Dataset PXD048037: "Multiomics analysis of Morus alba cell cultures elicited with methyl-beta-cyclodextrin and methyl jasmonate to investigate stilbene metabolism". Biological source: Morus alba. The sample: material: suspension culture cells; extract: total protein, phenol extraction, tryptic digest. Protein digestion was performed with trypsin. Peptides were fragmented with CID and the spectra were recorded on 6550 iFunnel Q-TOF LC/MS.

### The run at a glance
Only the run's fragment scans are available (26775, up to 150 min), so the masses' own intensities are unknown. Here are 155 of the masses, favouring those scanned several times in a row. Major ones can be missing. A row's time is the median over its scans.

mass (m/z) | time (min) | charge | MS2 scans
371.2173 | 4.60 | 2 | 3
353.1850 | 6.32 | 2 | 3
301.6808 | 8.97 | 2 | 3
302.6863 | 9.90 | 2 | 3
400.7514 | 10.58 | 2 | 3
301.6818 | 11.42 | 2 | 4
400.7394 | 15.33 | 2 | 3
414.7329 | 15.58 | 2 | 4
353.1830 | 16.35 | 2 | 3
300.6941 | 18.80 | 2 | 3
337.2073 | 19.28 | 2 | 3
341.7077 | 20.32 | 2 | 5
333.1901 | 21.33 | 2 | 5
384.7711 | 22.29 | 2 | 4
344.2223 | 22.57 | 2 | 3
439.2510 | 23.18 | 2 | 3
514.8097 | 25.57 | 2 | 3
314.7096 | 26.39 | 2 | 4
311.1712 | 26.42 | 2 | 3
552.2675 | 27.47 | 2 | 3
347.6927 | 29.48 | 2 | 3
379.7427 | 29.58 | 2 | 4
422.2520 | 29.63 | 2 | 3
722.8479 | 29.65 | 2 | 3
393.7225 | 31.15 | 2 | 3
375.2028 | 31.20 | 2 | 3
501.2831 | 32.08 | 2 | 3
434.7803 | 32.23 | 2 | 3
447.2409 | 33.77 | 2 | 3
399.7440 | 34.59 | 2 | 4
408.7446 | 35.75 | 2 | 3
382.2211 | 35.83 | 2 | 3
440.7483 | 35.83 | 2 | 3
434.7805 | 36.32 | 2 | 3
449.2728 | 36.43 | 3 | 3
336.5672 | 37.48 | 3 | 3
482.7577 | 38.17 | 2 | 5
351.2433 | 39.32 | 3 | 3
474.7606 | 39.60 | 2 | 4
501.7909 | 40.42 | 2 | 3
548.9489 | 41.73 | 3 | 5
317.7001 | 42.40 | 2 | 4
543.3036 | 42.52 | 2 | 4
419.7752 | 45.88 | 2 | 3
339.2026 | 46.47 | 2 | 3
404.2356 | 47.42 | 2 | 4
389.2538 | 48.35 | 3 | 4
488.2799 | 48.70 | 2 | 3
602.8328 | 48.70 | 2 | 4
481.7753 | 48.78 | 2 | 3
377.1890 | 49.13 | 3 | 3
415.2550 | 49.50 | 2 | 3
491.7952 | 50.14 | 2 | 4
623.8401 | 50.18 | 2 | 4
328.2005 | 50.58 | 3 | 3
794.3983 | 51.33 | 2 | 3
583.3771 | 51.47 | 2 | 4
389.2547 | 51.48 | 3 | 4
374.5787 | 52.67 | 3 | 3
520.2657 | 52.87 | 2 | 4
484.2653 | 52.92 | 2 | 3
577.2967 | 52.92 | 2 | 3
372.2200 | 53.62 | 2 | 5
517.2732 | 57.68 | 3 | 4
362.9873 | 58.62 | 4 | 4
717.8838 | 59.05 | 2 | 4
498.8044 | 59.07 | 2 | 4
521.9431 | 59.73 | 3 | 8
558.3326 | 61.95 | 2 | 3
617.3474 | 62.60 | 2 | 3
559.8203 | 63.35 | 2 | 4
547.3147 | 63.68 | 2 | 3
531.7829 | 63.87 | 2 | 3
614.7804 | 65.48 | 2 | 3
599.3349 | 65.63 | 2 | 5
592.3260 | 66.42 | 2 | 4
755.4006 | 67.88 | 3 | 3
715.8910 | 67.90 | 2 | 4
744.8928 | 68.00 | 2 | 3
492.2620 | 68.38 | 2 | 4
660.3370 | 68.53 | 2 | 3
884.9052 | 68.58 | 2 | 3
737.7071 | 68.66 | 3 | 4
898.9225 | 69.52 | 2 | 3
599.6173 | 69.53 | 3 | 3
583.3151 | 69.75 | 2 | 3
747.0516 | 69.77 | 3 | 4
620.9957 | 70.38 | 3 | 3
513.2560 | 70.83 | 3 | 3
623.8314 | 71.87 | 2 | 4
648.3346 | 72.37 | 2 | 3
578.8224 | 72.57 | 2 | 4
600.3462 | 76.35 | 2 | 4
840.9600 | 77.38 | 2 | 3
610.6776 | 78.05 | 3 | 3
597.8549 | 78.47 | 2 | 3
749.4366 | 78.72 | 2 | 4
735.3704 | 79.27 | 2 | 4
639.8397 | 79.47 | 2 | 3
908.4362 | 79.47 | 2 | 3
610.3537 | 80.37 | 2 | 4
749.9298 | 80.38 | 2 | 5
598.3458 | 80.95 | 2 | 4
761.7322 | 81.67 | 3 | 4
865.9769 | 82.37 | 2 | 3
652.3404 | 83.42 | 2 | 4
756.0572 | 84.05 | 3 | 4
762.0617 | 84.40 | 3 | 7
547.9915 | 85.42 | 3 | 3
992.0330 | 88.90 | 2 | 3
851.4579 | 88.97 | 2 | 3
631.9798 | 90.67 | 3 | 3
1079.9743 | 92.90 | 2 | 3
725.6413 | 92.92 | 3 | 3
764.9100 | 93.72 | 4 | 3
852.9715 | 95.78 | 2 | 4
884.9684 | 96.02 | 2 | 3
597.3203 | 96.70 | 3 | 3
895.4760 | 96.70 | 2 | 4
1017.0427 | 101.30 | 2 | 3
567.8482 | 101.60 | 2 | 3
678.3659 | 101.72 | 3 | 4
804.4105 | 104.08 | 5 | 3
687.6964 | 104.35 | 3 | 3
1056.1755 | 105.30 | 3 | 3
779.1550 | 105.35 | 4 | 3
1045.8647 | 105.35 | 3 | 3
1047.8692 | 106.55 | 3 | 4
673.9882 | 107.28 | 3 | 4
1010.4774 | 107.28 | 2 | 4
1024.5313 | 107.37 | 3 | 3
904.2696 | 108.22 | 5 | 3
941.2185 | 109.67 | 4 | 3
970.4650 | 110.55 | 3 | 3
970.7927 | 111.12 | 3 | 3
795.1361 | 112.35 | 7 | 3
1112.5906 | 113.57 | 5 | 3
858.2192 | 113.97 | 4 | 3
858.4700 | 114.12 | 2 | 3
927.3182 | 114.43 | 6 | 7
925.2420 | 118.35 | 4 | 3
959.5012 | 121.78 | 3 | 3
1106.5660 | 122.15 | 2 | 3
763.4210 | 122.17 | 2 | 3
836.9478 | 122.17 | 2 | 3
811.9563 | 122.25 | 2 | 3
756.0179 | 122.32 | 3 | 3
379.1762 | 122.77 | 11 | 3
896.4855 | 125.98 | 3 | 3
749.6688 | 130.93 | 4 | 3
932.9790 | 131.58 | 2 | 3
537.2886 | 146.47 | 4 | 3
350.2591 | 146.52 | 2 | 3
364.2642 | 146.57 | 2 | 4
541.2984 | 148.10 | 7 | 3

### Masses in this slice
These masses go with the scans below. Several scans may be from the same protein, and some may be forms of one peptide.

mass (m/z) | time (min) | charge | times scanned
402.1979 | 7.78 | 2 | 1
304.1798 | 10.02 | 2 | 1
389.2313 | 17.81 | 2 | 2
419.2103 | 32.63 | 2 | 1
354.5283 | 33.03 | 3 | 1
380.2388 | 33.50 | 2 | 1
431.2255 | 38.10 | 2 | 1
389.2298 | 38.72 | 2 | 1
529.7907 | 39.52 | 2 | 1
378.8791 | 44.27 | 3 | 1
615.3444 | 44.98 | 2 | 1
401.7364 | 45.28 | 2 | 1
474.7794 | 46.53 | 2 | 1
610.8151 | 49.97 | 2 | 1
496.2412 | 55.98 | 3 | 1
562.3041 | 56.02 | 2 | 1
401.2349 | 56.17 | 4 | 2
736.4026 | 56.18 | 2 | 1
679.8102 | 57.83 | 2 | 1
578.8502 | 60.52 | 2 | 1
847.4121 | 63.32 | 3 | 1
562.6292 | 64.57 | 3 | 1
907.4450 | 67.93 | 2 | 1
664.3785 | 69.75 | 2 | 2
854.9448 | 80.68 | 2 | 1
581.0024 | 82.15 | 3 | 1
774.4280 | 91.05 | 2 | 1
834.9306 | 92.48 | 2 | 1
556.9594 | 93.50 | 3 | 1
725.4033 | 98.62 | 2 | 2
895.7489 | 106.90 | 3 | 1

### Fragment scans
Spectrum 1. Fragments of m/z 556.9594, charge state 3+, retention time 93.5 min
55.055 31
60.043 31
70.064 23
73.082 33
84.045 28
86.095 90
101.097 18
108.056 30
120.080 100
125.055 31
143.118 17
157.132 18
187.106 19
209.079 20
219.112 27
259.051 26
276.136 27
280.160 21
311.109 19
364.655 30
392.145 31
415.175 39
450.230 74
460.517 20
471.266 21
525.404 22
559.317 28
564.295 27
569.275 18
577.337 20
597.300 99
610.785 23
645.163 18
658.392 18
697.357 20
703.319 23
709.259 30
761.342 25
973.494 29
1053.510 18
Peaks accounted for: y4 450.230 | y5 +F 597.300 | y9 1053.510 | b5 559.317 | b9 973.494 | b4-NH3 471.266 | imm E-H2O 84.045 | imm L/I 86.095 | imm F 120.080
What it could be:
1) VLQFAGIEDVFTSSR (prob. 90%)

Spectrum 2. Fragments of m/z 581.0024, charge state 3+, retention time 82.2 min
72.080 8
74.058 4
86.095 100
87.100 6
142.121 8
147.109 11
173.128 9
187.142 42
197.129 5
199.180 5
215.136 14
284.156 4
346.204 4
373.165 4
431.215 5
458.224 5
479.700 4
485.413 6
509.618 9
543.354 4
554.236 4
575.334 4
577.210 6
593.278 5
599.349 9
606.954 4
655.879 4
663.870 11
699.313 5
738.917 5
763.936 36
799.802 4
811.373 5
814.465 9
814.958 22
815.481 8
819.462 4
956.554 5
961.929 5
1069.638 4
Peaks accounted for: y5 543.354 | y8 +YLH 956.554 | y9 +I 1069.638 | y10 2+ +Q 599.349 | y11 2+ +E 663.870 | y13 2+ +SL 763.936 | y14 2+ +T 814.465 | b2 +IT 215.136 | b2-H2O 197.129 | b3-H2O 284.156 | a2 187.142 | parent-NH3 3+ 575.334 | internal TSLE 431.215 | internal SLEQ 458.224 | imm V 72.080 | imm L/I 86.095 | imm L/I isotope 87.100
What it could be:
1) ITSLEQIYLHSLPVK (prob. 99%)

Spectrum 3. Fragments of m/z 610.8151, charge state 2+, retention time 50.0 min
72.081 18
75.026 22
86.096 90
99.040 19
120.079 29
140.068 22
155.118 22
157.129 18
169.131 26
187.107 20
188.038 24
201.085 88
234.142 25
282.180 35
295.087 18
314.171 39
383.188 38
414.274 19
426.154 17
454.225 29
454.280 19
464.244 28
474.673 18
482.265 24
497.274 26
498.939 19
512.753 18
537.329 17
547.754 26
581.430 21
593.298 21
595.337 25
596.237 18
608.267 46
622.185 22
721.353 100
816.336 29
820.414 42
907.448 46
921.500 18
Peaks accounted for: y2 +SK 234.142 | y5 +MNE 608.267 | y6 +I 721.353 | y7 +V 820.414 | y8 +S 907.448 | y8 2+ 454.225 | b2 +EA 201.085 | b3 +I 314.171 | b4-H2O 383.188 | b5-H2O 482.265 | b6-H2O 595.337 | internal SV 187.107 | imm V 72.081 | imm L/I 86.096
What it could be:
1) EAISVIMNESK (prob. 99%)

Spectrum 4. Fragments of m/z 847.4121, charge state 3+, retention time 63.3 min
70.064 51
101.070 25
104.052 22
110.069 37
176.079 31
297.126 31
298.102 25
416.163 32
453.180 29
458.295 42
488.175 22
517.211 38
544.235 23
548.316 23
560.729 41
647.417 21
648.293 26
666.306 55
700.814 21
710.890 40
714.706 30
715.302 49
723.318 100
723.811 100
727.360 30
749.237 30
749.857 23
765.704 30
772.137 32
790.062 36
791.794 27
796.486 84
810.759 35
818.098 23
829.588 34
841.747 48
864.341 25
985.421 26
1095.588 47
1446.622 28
Peaks accounted for: y4 458.295 | y7 +PQL 796.486 | y10 +PSD 1095.588 | y10 2+ 548.316 | y13 2+ +PLD 710.890 | b7 2+ 453.180 | b8 2+ +Q 517.211 | b9 2+ +S 560.729 | b12 2+ +PLD 723.318 | b17 2+ 985.421 | b15-NH3 2+ 864.341 | parent-NH3 3+ 841.747 | imm P 70.064 | imm Q 101.070 | imm M 104.052 | imm H 110.069
What it could be:
1) [Acetyl]-MHSQNHQQSPLDPSDPQLPTIK (prob. 90%)

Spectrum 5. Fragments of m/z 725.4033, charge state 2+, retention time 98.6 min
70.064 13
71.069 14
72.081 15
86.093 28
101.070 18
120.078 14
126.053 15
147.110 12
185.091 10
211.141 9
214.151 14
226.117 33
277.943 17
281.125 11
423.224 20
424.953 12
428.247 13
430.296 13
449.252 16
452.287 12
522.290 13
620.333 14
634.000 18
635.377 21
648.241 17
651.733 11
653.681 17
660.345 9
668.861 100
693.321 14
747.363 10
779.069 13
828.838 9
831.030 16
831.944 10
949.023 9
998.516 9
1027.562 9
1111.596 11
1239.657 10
Peaks accounted for: y1 +K 147.110 | y3 +FE 423.224 | y4 +V 522.290 | y5 +L 635.377 | y8 +TFD 998.516 | y9 +L 1111.596 | y10 +Q 1239.657 | y10 2+ 620.333 | y11 2+ +P 668.861 | b2 +IP 211.141 | b4 +QL 452.287 | b9 1027.562 | y11-NH3 2+ 660.345 | internal PQ 226.117 | imm P 70.064 | imm V 72.081 | imm L/I 86.093 | imm Q 101.070 | imm F 120.078
What it could be:
1) IPQLTFDLVFEK (prob. 99%)

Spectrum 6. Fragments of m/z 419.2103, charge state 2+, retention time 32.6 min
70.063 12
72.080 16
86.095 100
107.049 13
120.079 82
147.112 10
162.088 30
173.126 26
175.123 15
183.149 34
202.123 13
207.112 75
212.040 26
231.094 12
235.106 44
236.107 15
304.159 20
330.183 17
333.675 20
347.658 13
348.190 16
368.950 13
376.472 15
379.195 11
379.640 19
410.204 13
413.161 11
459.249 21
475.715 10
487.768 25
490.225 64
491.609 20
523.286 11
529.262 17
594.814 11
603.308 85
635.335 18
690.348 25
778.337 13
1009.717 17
Peaks accounted for: y2 +ER 304.159 | y4 +GE 490.225 | y5 +L 603.308 | y6 +S 690.348 | b2 +FS 235.106 | b3 +L 348.190 | b3-H2O 330.183 | a2 207.112 | parent-H2O 2+ 410.204 | imm L/I 86.095 | imm F 120.079
What it could be:
1) FSLGEER (prob. 90%)

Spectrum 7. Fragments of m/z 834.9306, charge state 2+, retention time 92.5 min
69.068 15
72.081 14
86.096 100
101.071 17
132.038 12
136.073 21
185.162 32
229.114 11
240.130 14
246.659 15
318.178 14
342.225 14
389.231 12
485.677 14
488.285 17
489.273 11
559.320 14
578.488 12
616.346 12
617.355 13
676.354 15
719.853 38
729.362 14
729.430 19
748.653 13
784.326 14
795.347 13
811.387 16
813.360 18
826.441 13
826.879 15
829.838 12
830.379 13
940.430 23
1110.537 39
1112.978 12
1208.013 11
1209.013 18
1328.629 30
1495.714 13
Peaks accounted for: y7 811.387 | y8 +E 940.430 | y10 +GI 1110.537 | y12 +FA 1328.629 | b4 488.285 | b5 +A 559.320 | b6 +G 616.346 | b7 +I 729.430 | y13-H2O 2+ 719.853 | a2 185.162 | imm V 72.081 | imm L/I 86.096 | imm Q 101.071
What it could be:
1) VLQFAGIEDVFTSSR (prob. 90%)

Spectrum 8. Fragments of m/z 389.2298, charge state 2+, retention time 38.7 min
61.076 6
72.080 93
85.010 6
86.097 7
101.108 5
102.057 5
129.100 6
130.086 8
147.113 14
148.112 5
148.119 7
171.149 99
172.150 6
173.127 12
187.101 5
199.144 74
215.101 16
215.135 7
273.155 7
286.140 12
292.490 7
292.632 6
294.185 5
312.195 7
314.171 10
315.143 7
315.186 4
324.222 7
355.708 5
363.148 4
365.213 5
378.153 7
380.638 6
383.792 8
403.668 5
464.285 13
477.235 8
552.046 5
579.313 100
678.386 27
Peaks accounted for: y1 +K 147.113 | y2 +F 294.185 | y3 +A 365.213 | y4 +V 464.285 | y5 +D 579.313 | y6 +V 678.386 | b2 +VV 199.144 | b3 +D 314.171 | y1-NH3 130.086 | a2 171.149 | internal VD 215.101 | internal DVA 286.140 | imm V 72.080 | imm K 101.108 | a2 isotope 172.150
What it could be:
1) VVDVAFK (prob. 99%)

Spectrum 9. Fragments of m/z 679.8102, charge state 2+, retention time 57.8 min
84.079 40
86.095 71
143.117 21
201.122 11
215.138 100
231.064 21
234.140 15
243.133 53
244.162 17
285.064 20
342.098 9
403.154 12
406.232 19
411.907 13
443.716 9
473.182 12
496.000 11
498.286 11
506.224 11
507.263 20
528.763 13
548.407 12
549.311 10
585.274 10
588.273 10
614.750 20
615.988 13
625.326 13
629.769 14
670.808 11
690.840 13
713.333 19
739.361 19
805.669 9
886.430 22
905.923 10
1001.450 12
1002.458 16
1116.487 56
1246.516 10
Peaks accounted for: y4 406.232 | y7 +DAF 739.361 | y8 +F 886.430 | y8 2+ 443.716 | y9 +D 1001.450 | y10 +D 1116.487 | b2 +LE 243.133 | b4 +DD 473.182 | y11-NH3 2+ 614.750 | a2 215.138 | parent-H2O 2+ 670.808 | imm L/I 86.095
What it could be:
1) LEDDFDAFTASK (prob. 90%)

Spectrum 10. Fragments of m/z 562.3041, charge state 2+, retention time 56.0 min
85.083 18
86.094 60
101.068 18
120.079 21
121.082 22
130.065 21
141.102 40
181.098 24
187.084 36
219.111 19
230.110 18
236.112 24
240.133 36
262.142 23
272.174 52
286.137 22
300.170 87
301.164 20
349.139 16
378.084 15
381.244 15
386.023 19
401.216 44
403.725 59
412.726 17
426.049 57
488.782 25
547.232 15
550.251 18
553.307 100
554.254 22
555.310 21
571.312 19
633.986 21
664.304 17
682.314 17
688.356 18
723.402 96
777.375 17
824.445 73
Peaks accounted for: y5 555.310 | y7 +PA 723.402 | y8 +T 824.445 | y8 2+ 412.726 | b2 +IW 300.170 | b3 +T 401.216 | y8-H2O 2+ 403.725 | a2 272.174 | parent-H2O 2+ 553.307 | imm L/I 86.094
What it could be:
1) IWTPAPDVPK (prob. 85%)
2) another sequence or form (prob. 15%)

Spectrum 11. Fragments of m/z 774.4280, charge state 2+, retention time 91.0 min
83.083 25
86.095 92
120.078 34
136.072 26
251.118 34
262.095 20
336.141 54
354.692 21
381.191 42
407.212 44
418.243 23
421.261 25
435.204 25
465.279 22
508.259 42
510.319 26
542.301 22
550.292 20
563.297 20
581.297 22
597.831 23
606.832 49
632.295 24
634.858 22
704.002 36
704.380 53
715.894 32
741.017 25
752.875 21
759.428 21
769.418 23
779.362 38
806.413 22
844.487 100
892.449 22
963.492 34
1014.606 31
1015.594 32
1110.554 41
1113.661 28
Peaks accounted for: y8 844.487 | y10 +GI 1014.606 | y11 +V 1113.661 | b3 +MFG 336.141 | b4 +V 435.204 | b7 +VGI 704.380 | a2 251.118 | a4 407.212 | imm L/I 86.095 | imm F 120.078
What it could be:
1) MFGVVGIPVTSLATR (prob. 90%)

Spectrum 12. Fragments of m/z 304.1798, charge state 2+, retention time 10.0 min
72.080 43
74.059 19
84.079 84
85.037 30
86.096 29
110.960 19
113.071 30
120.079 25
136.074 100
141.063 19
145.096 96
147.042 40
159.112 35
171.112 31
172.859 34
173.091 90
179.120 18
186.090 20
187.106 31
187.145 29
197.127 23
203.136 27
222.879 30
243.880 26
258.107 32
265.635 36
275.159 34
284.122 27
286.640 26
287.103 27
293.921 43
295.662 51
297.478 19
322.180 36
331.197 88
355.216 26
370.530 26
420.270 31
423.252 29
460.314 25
Peaks accounted for: nothing assigned
What it could be: no peptide assigned

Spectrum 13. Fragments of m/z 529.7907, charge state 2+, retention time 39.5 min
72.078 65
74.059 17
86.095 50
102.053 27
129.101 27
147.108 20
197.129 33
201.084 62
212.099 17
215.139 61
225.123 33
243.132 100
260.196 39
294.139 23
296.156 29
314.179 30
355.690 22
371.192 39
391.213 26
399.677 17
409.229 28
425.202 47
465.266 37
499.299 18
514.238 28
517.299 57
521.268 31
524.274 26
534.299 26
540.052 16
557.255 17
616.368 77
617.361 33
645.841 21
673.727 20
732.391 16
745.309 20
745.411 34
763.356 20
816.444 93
Peaks accounted for: y2 +LK 260.196 | y4 +QE 517.299 | y5 +V 616.368 | y6 +E 745.411 | y7 +A 816.444 | y8 2+ +I 465.266 | b2 +EI 243.132 | y1-H2O 129.101 | b2-H2O 225.123 | b3-H2O 296.156 | b4-H2O 425.202 | b5-H2O 524.274 | a2 215.139 | parent-NH3 2+ 521.268 | internal QEL 371.192 | imm V 72.078 | imm L/I 86.095
What it could be:
1) EIAEVQELK (prob. 99%)

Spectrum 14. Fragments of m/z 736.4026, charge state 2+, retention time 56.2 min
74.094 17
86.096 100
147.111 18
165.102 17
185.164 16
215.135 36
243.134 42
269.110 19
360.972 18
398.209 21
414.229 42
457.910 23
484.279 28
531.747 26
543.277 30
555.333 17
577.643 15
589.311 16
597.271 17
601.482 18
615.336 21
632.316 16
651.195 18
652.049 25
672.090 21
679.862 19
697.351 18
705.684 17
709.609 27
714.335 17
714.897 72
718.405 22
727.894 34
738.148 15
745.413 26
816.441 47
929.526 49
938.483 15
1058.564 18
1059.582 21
Peaks accounted for: y1 +K 147.111 | y6 745.413 | y7 +A 816.441 | y8 +I 929.526 | y9 +E 1058.564 | y10 2+ +K[Carbamyl] 615.336 | y11 2+ +E 679.862 | b2 +IE 243.134 | b3 +K[Carbamyl] 414.229 | b4 +E 543.277 | b8-NH3 938.483 | a2 215.135 | parent-NH3 2+ 727.894 | imm L/I 86.096
What it could be:
1) IEK[Carbamyl]EIAEVQELK (prob. 90%)

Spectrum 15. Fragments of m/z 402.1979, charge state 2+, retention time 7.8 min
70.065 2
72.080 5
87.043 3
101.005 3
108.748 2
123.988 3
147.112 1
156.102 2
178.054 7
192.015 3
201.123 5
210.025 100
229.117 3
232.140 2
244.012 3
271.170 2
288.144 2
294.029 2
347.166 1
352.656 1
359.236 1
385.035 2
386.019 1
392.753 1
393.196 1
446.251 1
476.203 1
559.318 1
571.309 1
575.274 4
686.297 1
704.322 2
Peaks accounted for: y2 +GR 232.140 | y3 +D 347.166 | y4 +E 476.203 | y5 +V 575.274 | y5 2+ 288.144 | y6 +E 704.322 | b2 +VE 229.117 | a2 201.123 | parent-H2O 2+ 393.196 | imm V 72.080
What it could be:
1) VEVEDGR (prob. 99%)

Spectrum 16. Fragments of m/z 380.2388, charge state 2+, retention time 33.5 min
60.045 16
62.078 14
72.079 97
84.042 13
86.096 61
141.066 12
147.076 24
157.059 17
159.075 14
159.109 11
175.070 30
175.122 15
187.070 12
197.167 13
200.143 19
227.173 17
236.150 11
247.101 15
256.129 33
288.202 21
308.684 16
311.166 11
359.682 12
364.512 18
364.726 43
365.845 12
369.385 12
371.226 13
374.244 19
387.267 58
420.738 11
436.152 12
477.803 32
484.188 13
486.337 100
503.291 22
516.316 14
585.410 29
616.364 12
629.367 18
Peaks accounted for: y1 +R 175.122 | y2 +L 288.202 | y3 +V 387.267 | y4 +V 486.337 | y5 +V 585.410 | b2 +SS 175.070 | b2-H2O 157.059 | b3-H2O 256.129 | a1 60.045 | a2 147.076 | imm V 72.079 | imm L/I 86.096
What it could be:
1) SSVVVLR (prob. 99%)

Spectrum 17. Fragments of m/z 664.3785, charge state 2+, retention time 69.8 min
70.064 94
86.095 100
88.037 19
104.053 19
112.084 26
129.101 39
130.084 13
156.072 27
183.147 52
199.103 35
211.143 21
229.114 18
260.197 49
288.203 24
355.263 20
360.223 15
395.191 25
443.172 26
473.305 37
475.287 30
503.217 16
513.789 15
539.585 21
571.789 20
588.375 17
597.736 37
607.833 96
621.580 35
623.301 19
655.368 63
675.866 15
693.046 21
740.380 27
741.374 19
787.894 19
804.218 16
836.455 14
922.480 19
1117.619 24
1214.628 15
Peaks accounted for: y2 +IK 260.197 | y4 +SQ 475.287 | y5 +L 588.375 | y10 1117.619 | y11 2+ +P 607.833 | b2 +LP 211.143 | b7 740.380 | y1-H2O 129.101 | y1-NH3 130.084 | b9-H2O 922.480 | a2 183.147 | parent-H2O 2+ 655.368 | imm P 70.064 | imm L/I 86.095
What it could be:
1) LPTDEALLSQIK (prob. 90%)

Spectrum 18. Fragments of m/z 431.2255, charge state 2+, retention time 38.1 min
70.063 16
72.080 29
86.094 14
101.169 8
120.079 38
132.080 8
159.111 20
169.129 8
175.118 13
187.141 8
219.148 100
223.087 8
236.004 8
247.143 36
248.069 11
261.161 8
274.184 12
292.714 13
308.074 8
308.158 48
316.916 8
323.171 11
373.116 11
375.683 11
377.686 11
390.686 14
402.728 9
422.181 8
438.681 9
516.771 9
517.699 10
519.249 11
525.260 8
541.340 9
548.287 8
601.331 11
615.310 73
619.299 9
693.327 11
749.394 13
Peaks accounted for: y1 +R 175.118 | y5 615.310 | y5 2+ 308.158 | b2 +FV 247.143 | a2 219.148 | imm P 70.063 | imm V 72.080 | imm L/I 86.094 | imm F 120.079
What it could be:
1) FVPDDLR (prob. 45%)
2) another sequence or form (prob. 55%)

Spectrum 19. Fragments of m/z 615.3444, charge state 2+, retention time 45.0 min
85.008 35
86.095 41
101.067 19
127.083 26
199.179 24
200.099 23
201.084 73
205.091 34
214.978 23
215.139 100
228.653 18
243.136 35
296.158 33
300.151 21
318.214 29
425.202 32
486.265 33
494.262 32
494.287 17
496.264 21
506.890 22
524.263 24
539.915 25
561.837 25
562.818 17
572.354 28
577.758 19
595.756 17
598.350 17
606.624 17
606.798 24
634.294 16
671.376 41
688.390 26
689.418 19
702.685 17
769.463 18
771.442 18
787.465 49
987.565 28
Peaks accounted for: y2 +KK[Carbamyl] 318.214 | y5 +QEL 688.390 | y6 +V 787.465 | y8 +AE 987.565 | b2 +EI 243.136 | y5-NH3 671.376 | y6-H2O 769.463 | b3-H2O 296.158 | b4-H2O 425.202 | b5-H2O 524.263 | a2 215.139 | imm L/I 86.095
What it could be:
1) EIAEVQELKK[Carbamyl] (prob. 20%)
2) EIAEVQELK[Carbamyl]K (prob. 20%)
3) another sequence or form (prob. 60%)
The peaks do not settle the modification site.

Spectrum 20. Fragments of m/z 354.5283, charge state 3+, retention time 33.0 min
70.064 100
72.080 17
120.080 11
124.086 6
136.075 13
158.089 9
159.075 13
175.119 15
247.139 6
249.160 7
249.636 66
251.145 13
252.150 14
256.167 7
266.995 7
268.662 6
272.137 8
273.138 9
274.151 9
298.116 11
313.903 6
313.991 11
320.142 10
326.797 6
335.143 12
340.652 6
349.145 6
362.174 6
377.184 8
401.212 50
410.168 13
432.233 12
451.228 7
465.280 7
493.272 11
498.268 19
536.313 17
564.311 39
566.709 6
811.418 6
Peaks accounted for: y1 +R 175.119 | y3 +PE 401.212 | y4 +P 498.268 | y4 2+ 249.636 | y7 +LEA 811.418 | b2 +LH 251.145 | b4 +LE 493.272 | b4 2+ 247.139 | b5 +A 564.311 | y1-NH3 158.089 | a4 465.280 | a5 536.313 | internal HLEA 451.228 | imm P 70.064
What it could be:
1) LHLEAPPER (prob. 99%)

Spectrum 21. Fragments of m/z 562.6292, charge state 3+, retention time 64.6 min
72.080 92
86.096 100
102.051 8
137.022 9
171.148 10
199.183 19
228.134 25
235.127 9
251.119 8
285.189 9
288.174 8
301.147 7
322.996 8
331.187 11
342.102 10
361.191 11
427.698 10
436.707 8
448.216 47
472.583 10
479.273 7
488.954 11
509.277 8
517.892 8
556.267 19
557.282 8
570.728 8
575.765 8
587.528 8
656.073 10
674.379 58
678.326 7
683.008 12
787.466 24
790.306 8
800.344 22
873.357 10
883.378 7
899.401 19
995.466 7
Peaks accounted for: nothing assigned
What it could be: no confident match

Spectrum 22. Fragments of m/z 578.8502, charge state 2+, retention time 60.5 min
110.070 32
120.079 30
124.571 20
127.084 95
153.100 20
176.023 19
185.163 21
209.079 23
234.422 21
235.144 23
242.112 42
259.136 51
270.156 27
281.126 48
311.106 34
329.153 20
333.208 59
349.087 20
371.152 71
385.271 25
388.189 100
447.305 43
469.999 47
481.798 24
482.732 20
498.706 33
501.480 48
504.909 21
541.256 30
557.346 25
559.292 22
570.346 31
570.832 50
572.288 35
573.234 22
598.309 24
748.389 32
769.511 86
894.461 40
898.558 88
Peaks accounted for: nothing assigned
What it could be: not identified

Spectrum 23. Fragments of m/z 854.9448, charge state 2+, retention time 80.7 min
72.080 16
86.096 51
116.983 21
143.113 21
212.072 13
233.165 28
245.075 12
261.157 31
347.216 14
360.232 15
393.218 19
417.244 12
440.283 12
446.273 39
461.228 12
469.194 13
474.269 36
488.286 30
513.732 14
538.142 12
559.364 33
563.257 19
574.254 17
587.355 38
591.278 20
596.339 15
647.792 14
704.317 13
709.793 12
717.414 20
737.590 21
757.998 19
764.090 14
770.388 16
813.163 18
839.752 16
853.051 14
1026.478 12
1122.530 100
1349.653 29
Peaks accounted for: y10 1122.530 | y13 +GGL 1349.653 | b2 +IF 261.157 | b3 +V 360.232 | b4 +G 417.244 | b5 +G 474.269 | b6 +L 587.355 | y8-NH3 2+ 461.228 | a2 233.165 | a5 446.273 | imm V 72.080 | imm L/I 86.096
What it could be:
1) IFVGGLPSSLTED[Methyl]GFR (prob. 15%)
2) IFVGGLPSSLTEDGFR[Methyl] (prob. 10%)
3) IFVGGLPSSLTE[Methyl]DGFR (prob. 10%)
4) another sequence or form (prob. 65%)
The peaks do not settle the modification site.

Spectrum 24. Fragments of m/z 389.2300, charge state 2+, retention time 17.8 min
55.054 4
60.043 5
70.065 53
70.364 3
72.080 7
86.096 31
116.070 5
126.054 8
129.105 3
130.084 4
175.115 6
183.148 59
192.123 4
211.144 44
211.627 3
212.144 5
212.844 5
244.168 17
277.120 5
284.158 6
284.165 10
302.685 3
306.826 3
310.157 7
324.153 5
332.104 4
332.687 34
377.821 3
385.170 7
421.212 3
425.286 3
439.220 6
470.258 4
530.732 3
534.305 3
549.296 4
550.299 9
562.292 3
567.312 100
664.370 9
Peaks accounted for: y2 +PK 244.168 | y4 +PE 470.258 | y5 +P 567.312 | y5 2+ 284.158 | y6 +P 664.370 | y6 2+ 332.687 | b2 +LP 211.144 | y1-NH3 130.084 | y5-H2O 549.296 | a2 183.148 | internal PPE 324.153 | imm P 70.065 | imm L/I 86.096
What it could be:
1) LPPPEPK (prob. 90%)

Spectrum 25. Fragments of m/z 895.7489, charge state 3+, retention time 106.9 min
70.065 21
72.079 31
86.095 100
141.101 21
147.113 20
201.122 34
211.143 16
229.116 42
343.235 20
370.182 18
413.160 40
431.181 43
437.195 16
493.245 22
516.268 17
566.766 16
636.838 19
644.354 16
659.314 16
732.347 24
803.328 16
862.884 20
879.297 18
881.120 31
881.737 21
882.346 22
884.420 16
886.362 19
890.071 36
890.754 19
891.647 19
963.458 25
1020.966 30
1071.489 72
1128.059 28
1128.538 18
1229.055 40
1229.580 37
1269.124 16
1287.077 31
Peaks accounted for: y7 882.346 | y12 2+ 732.347 | y16 2+ 963.458 | y17 2+ +D 1020.966 | y18 2+ +T 1071.489 | y21 2+ +SDL 1229.055 | b2 +LD 229.116 | b4 +SD 431.181 | b4-H2O 413.160 | a2 201.122 | parent-NH3 3+ 890.071 | imm L/I 86.095
What it could be:
1) LDSDLTDSDLFFLLAHDSDEFNR (prob. 90%)

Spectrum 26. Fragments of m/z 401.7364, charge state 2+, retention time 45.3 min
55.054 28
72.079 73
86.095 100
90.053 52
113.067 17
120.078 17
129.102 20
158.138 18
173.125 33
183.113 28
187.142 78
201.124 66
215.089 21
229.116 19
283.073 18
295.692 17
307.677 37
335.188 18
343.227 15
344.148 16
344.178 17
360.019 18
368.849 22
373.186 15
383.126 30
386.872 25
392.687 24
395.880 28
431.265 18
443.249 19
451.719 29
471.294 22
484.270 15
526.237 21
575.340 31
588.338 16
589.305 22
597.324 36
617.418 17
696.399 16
Peaks accounted for: y1 +A 90.053 | y5 588.338 | b3 +TIE 344.178 | b4 +V 443.249 | b5 2+ +K[Carbamyl] 307.677 | b5-NH3 597.324 | b6-NH3 696.399 | a2 187.142 | imm V 72.079 | imm L/I 86.095
What it could be:
1) TIEVK[Carbamyl]VA (prob. 90%)

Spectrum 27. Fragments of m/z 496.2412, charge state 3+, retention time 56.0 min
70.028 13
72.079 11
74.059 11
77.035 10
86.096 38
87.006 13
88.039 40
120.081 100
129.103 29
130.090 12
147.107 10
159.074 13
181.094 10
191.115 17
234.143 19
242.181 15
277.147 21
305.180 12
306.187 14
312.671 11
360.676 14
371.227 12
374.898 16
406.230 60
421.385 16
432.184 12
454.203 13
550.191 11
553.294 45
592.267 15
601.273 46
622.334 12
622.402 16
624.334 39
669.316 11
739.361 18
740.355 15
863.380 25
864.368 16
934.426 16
Against scan 9, the neutral mass is about 128.10 Da heavier. Recurring here: that scan's y4 and y7. Shifted by that mass: scan 9's b2 to 371.227 (b3 here), b4 to 601.273 (b5 here).
Peaks accounted for: y1 2+ +K 74.059 | y2 +S 234.143 | y3 +A 305.180 | y4 +T 406.230 | y5 +F 553.294 | y5 2+ 277.147 | y6 +A 624.334 | y6 2+ 312.671 | y7 +D 739.361 | b2 +KL 242.181 | b3 +E 371.227 | b5 +DD 601.273 | b7 +FD 863.380 | b7 2+ 432.184 | b8 +A 934.426 | y1-H2O 129.103 | internal AS 159.074 | imm L/I 86.096 | imm D 88.039 | imm F 120.081
What it could be:
1) KLEDDFDAFTASK (prob. 99%)

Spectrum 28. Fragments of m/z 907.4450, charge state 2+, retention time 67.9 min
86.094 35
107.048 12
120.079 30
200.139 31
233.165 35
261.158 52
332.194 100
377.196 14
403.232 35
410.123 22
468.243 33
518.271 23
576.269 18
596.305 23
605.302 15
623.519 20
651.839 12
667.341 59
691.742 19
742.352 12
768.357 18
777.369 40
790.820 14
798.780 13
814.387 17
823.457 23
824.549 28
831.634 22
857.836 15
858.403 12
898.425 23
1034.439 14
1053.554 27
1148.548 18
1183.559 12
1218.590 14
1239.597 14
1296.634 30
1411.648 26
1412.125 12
Peaks accounted for: y4 468.243 | y5 +Q 596.305 | y6 +A 667.341 | y9 +C[Carbamidomethyl]LI 1053.554 | y11 +GE 1239.597 | y12 +G 1296.634 | y13 +D 1411.648 | y15 2+ +AA 777.369 | b2 +LF 261.158 | b3 +A 332.194 | b4 +A 403.232 | b5 +D 518.271 | b12 1218.590 | y2-H2O 200.139 | y15-H2O 2+ 768.357 | a2 233.165 | parent-H2O 2+ 898.425 | imm L/I 86.094 | imm F 120.079
What it could be:
1) LFAADGGEC[Carbamidomethyl]LIAQSYAK (prob. 99%)

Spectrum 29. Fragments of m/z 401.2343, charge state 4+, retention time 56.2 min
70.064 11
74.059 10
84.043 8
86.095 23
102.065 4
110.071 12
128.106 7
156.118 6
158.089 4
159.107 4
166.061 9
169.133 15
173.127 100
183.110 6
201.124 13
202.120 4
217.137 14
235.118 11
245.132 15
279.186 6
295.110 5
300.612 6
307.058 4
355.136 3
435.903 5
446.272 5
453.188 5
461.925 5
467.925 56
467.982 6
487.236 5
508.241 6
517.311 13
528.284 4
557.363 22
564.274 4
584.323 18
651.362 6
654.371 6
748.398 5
Peaks accounted for: y4 446.272 | y5 +A 517.311 | y6 +H 654.371 | b2 +TV 201.124 | y1-NH3 158.089 | b2-H2O 183.110 | a1 74.059 | a2 173.127 | internal PH 235.118 | imm P 70.064 | imm L/I 86.095 | imm H 110.071
What it could be:
1) TVPHLVDAIHAAVTR via the M+2 peak (prob. 65%)
2) another sequence or form (prob. 35%)

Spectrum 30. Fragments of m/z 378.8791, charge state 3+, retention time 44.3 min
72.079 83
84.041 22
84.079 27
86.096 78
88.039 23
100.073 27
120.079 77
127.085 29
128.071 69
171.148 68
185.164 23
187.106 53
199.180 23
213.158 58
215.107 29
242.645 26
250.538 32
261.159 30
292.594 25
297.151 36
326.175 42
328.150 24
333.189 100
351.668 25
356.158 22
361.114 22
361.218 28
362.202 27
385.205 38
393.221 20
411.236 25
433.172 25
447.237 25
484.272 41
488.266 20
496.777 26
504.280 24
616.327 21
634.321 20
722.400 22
Peaks accounted for: y3 +ASR 333.189 | y4 +K[Carbamyl] 504.280 | y6 +AF 722.400 | y7 2+ +V 411.236 | b5 484.272 | y5-NH3 634.321 | a2 171.148 | imm V 72.079 | imm D 88.039 | imm F 120.079
What it could be:
1) VVDVAFK[Carbamyl]ASR (prob. 90%)

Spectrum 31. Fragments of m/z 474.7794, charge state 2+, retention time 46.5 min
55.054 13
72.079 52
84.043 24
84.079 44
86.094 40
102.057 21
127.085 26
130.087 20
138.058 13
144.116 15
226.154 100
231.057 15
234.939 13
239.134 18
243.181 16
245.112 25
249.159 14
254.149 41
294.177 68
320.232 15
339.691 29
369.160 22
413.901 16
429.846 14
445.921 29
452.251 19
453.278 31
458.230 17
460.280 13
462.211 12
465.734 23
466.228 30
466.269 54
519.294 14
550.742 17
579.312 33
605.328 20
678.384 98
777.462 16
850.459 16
Against scan 8, this peptide measures about 171.10 Da heavier. Shared peaks include scan 8's y2, y5 and y6.
Peaks accounted for: y2 +FK 294.177 | y5 +DVA 579.312 | y6 +V 678.384 | y6 2+ 339.691 | y7 +V 777.462 | y1-NH3 130.087 | b2-NH3 254.149 | a1 144.116 | a2 243.181 | parent-NH3 2+ 466.269 | imm V 72.079 | imm K-NH3 84.079
What it could be:
1) K[Carbamyl]VVDVAFK (prob. 80%)
2) [Carbamyl]-KVVDVAFK (prob. 10%)
The peaks do not settle the modification site.

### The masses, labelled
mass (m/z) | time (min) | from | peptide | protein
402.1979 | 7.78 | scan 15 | VEVEDGR | SHSP domain-containing protein (W9QZV2)
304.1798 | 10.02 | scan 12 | not assigned | -
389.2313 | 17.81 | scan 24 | LPPPEPK | SHSP domain-containing protein (W9QZZ7)
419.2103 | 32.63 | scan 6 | FSLGEER | Aminopeptidase N (W9QHB9)
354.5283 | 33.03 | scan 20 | LHLEAPPER | Small ribosomal subunit protein uS5 (W9QVZ3)
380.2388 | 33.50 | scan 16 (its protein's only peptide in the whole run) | SSVVVLR | Protein RETICULATA-RELATED 3 (W9RIB5) (rests on one peptide)
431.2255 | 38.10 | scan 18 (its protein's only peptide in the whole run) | FVPDDLR (only a guess) | peptidylprolyl isomerase (W9R7X2), if the peptide is right (rests on one peptide)
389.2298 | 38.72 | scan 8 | VVDVAFK | ATP synthase subunit d, mitochondrial (W9SNX9)
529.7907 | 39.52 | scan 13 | EIAEVQELK | ATP synthase subunit d, mitochondrial (W9SNX9)
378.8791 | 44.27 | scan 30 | VVDVAFK[Carbamyl]ASR | ATP synthase subunit d, mitochondrial (W9SNX9)
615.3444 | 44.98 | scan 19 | EIAEVQELKK[Carbamyl] (only a guess) | ATP synthase subunit d, mitochondrial (W9SNX9), if the peptide is right
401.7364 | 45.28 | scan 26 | TIEVK[Carbamyl]VA | a variant or close relative of SHSP domain-containing protein (W9QZZ7)
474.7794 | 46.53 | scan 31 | K[Carbamyl]VVDVAFK (site uncertain) | ATP synthase subunit d, mitochondrial (W9SNX9)
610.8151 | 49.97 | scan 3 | EAISVIMNESK | Ribosomal protein (W9RXF3)
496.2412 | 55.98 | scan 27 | KLEDDFDAFTASK | UspA domain-containing protein (W9SF43)
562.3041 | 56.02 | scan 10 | IWTPAPDVPK | Aminopeptidase N (W9QHB9)
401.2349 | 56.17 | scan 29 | TVPHLVDAIHAAVTR via the M+2 peak (uncertain) | Aspartate aminotransferase (W9S171), if the peptide is right
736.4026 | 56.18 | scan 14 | IEK[Carbamyl]EIAEVQELK | ATP synthase subunit d, mitochondrial (W9SNX9)
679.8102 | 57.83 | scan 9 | LEDDFDAFTASK | UspA domain-containing protein (W9SF43)
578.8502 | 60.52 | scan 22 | not assigned | -
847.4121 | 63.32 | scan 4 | [Acetyl]-MHSQNHQQSPLDPSDPQLPTIK | UspA domain-containing protein (W9SF43)
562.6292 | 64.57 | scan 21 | not assigned | -
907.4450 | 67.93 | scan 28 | LFAADGGEC[Carbamidomethyl]LIAQSYAK | Aspartate aminotransferase (W9S171)
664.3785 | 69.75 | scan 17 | LPTDEALLSQIK | Eukaryotic translation initiation factor 5A (W9S3D3)
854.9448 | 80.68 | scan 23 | IFVGGLPSSLTED[Methyl]GFR (only a guess) | DAZ-associated protein 1 (W9QSX8), if the peptide is right
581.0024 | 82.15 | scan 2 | ITSLEQIYLHSLPVK | Small ribosomal subunit protein uS5 (W9QVZ3)
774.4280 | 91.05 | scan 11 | MFGVVGIPVTSLATR | 2-hydroxyacyl-CoA lyase (W9S901)
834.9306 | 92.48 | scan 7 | VLQFAGIEDVFTSSR | Small ribosomal subunit protein uS5 (W9QVZ3)
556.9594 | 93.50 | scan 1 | VLQFAGIEDVFTSSR | Small ribosomal subunit protein uS5 (W9QVZ3)
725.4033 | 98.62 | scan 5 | IPQLTFDLVFEK | Histone deacetylase HDT1 (W9R3F0)
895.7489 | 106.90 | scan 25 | LDSDLTDSDLFFLLAHDSDEFNR | Aminopeptidase N (W9QHB9)

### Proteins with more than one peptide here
- Scans 1, 2, 7 and 20: 3 peptides of Small ribosomal subunit protein uS5 (L484_005567, W9QVZ3, Morus notabilis). These scans cover residues 58-72, 196-210 and 263-271 of its 274 residues.
- Scans 4, 9 and 27: 3 peptides of UspA domain-containing protein (L484_000044, W9SF43, Morus notabilis). These scans cover residues 1-22 and 131-143 of its 285 residues.
- Scans 6, 10 and 25: 3 peptides of Aminopeptidase N (L484_024255, W9QHB9, Morus notabilis). These scans cover residues 95-101, 285-294 and 619-641 of its 948 residues.
- Scans 8, 13, 14, 30 and 31: 5 peptides of ATP synthase subunit d, mitochondrial (L484_014126, W9SNX9, Morus notabilis). These scans cover residues 7-17 and 124-135 of its 168 residues. Scan 19 may belong here too.
- Scans 24 and 26: 2 peptides of SHSP domain-containing protein (L484_003777, W9QZZ7, Morus notabilis) or of its close relatives.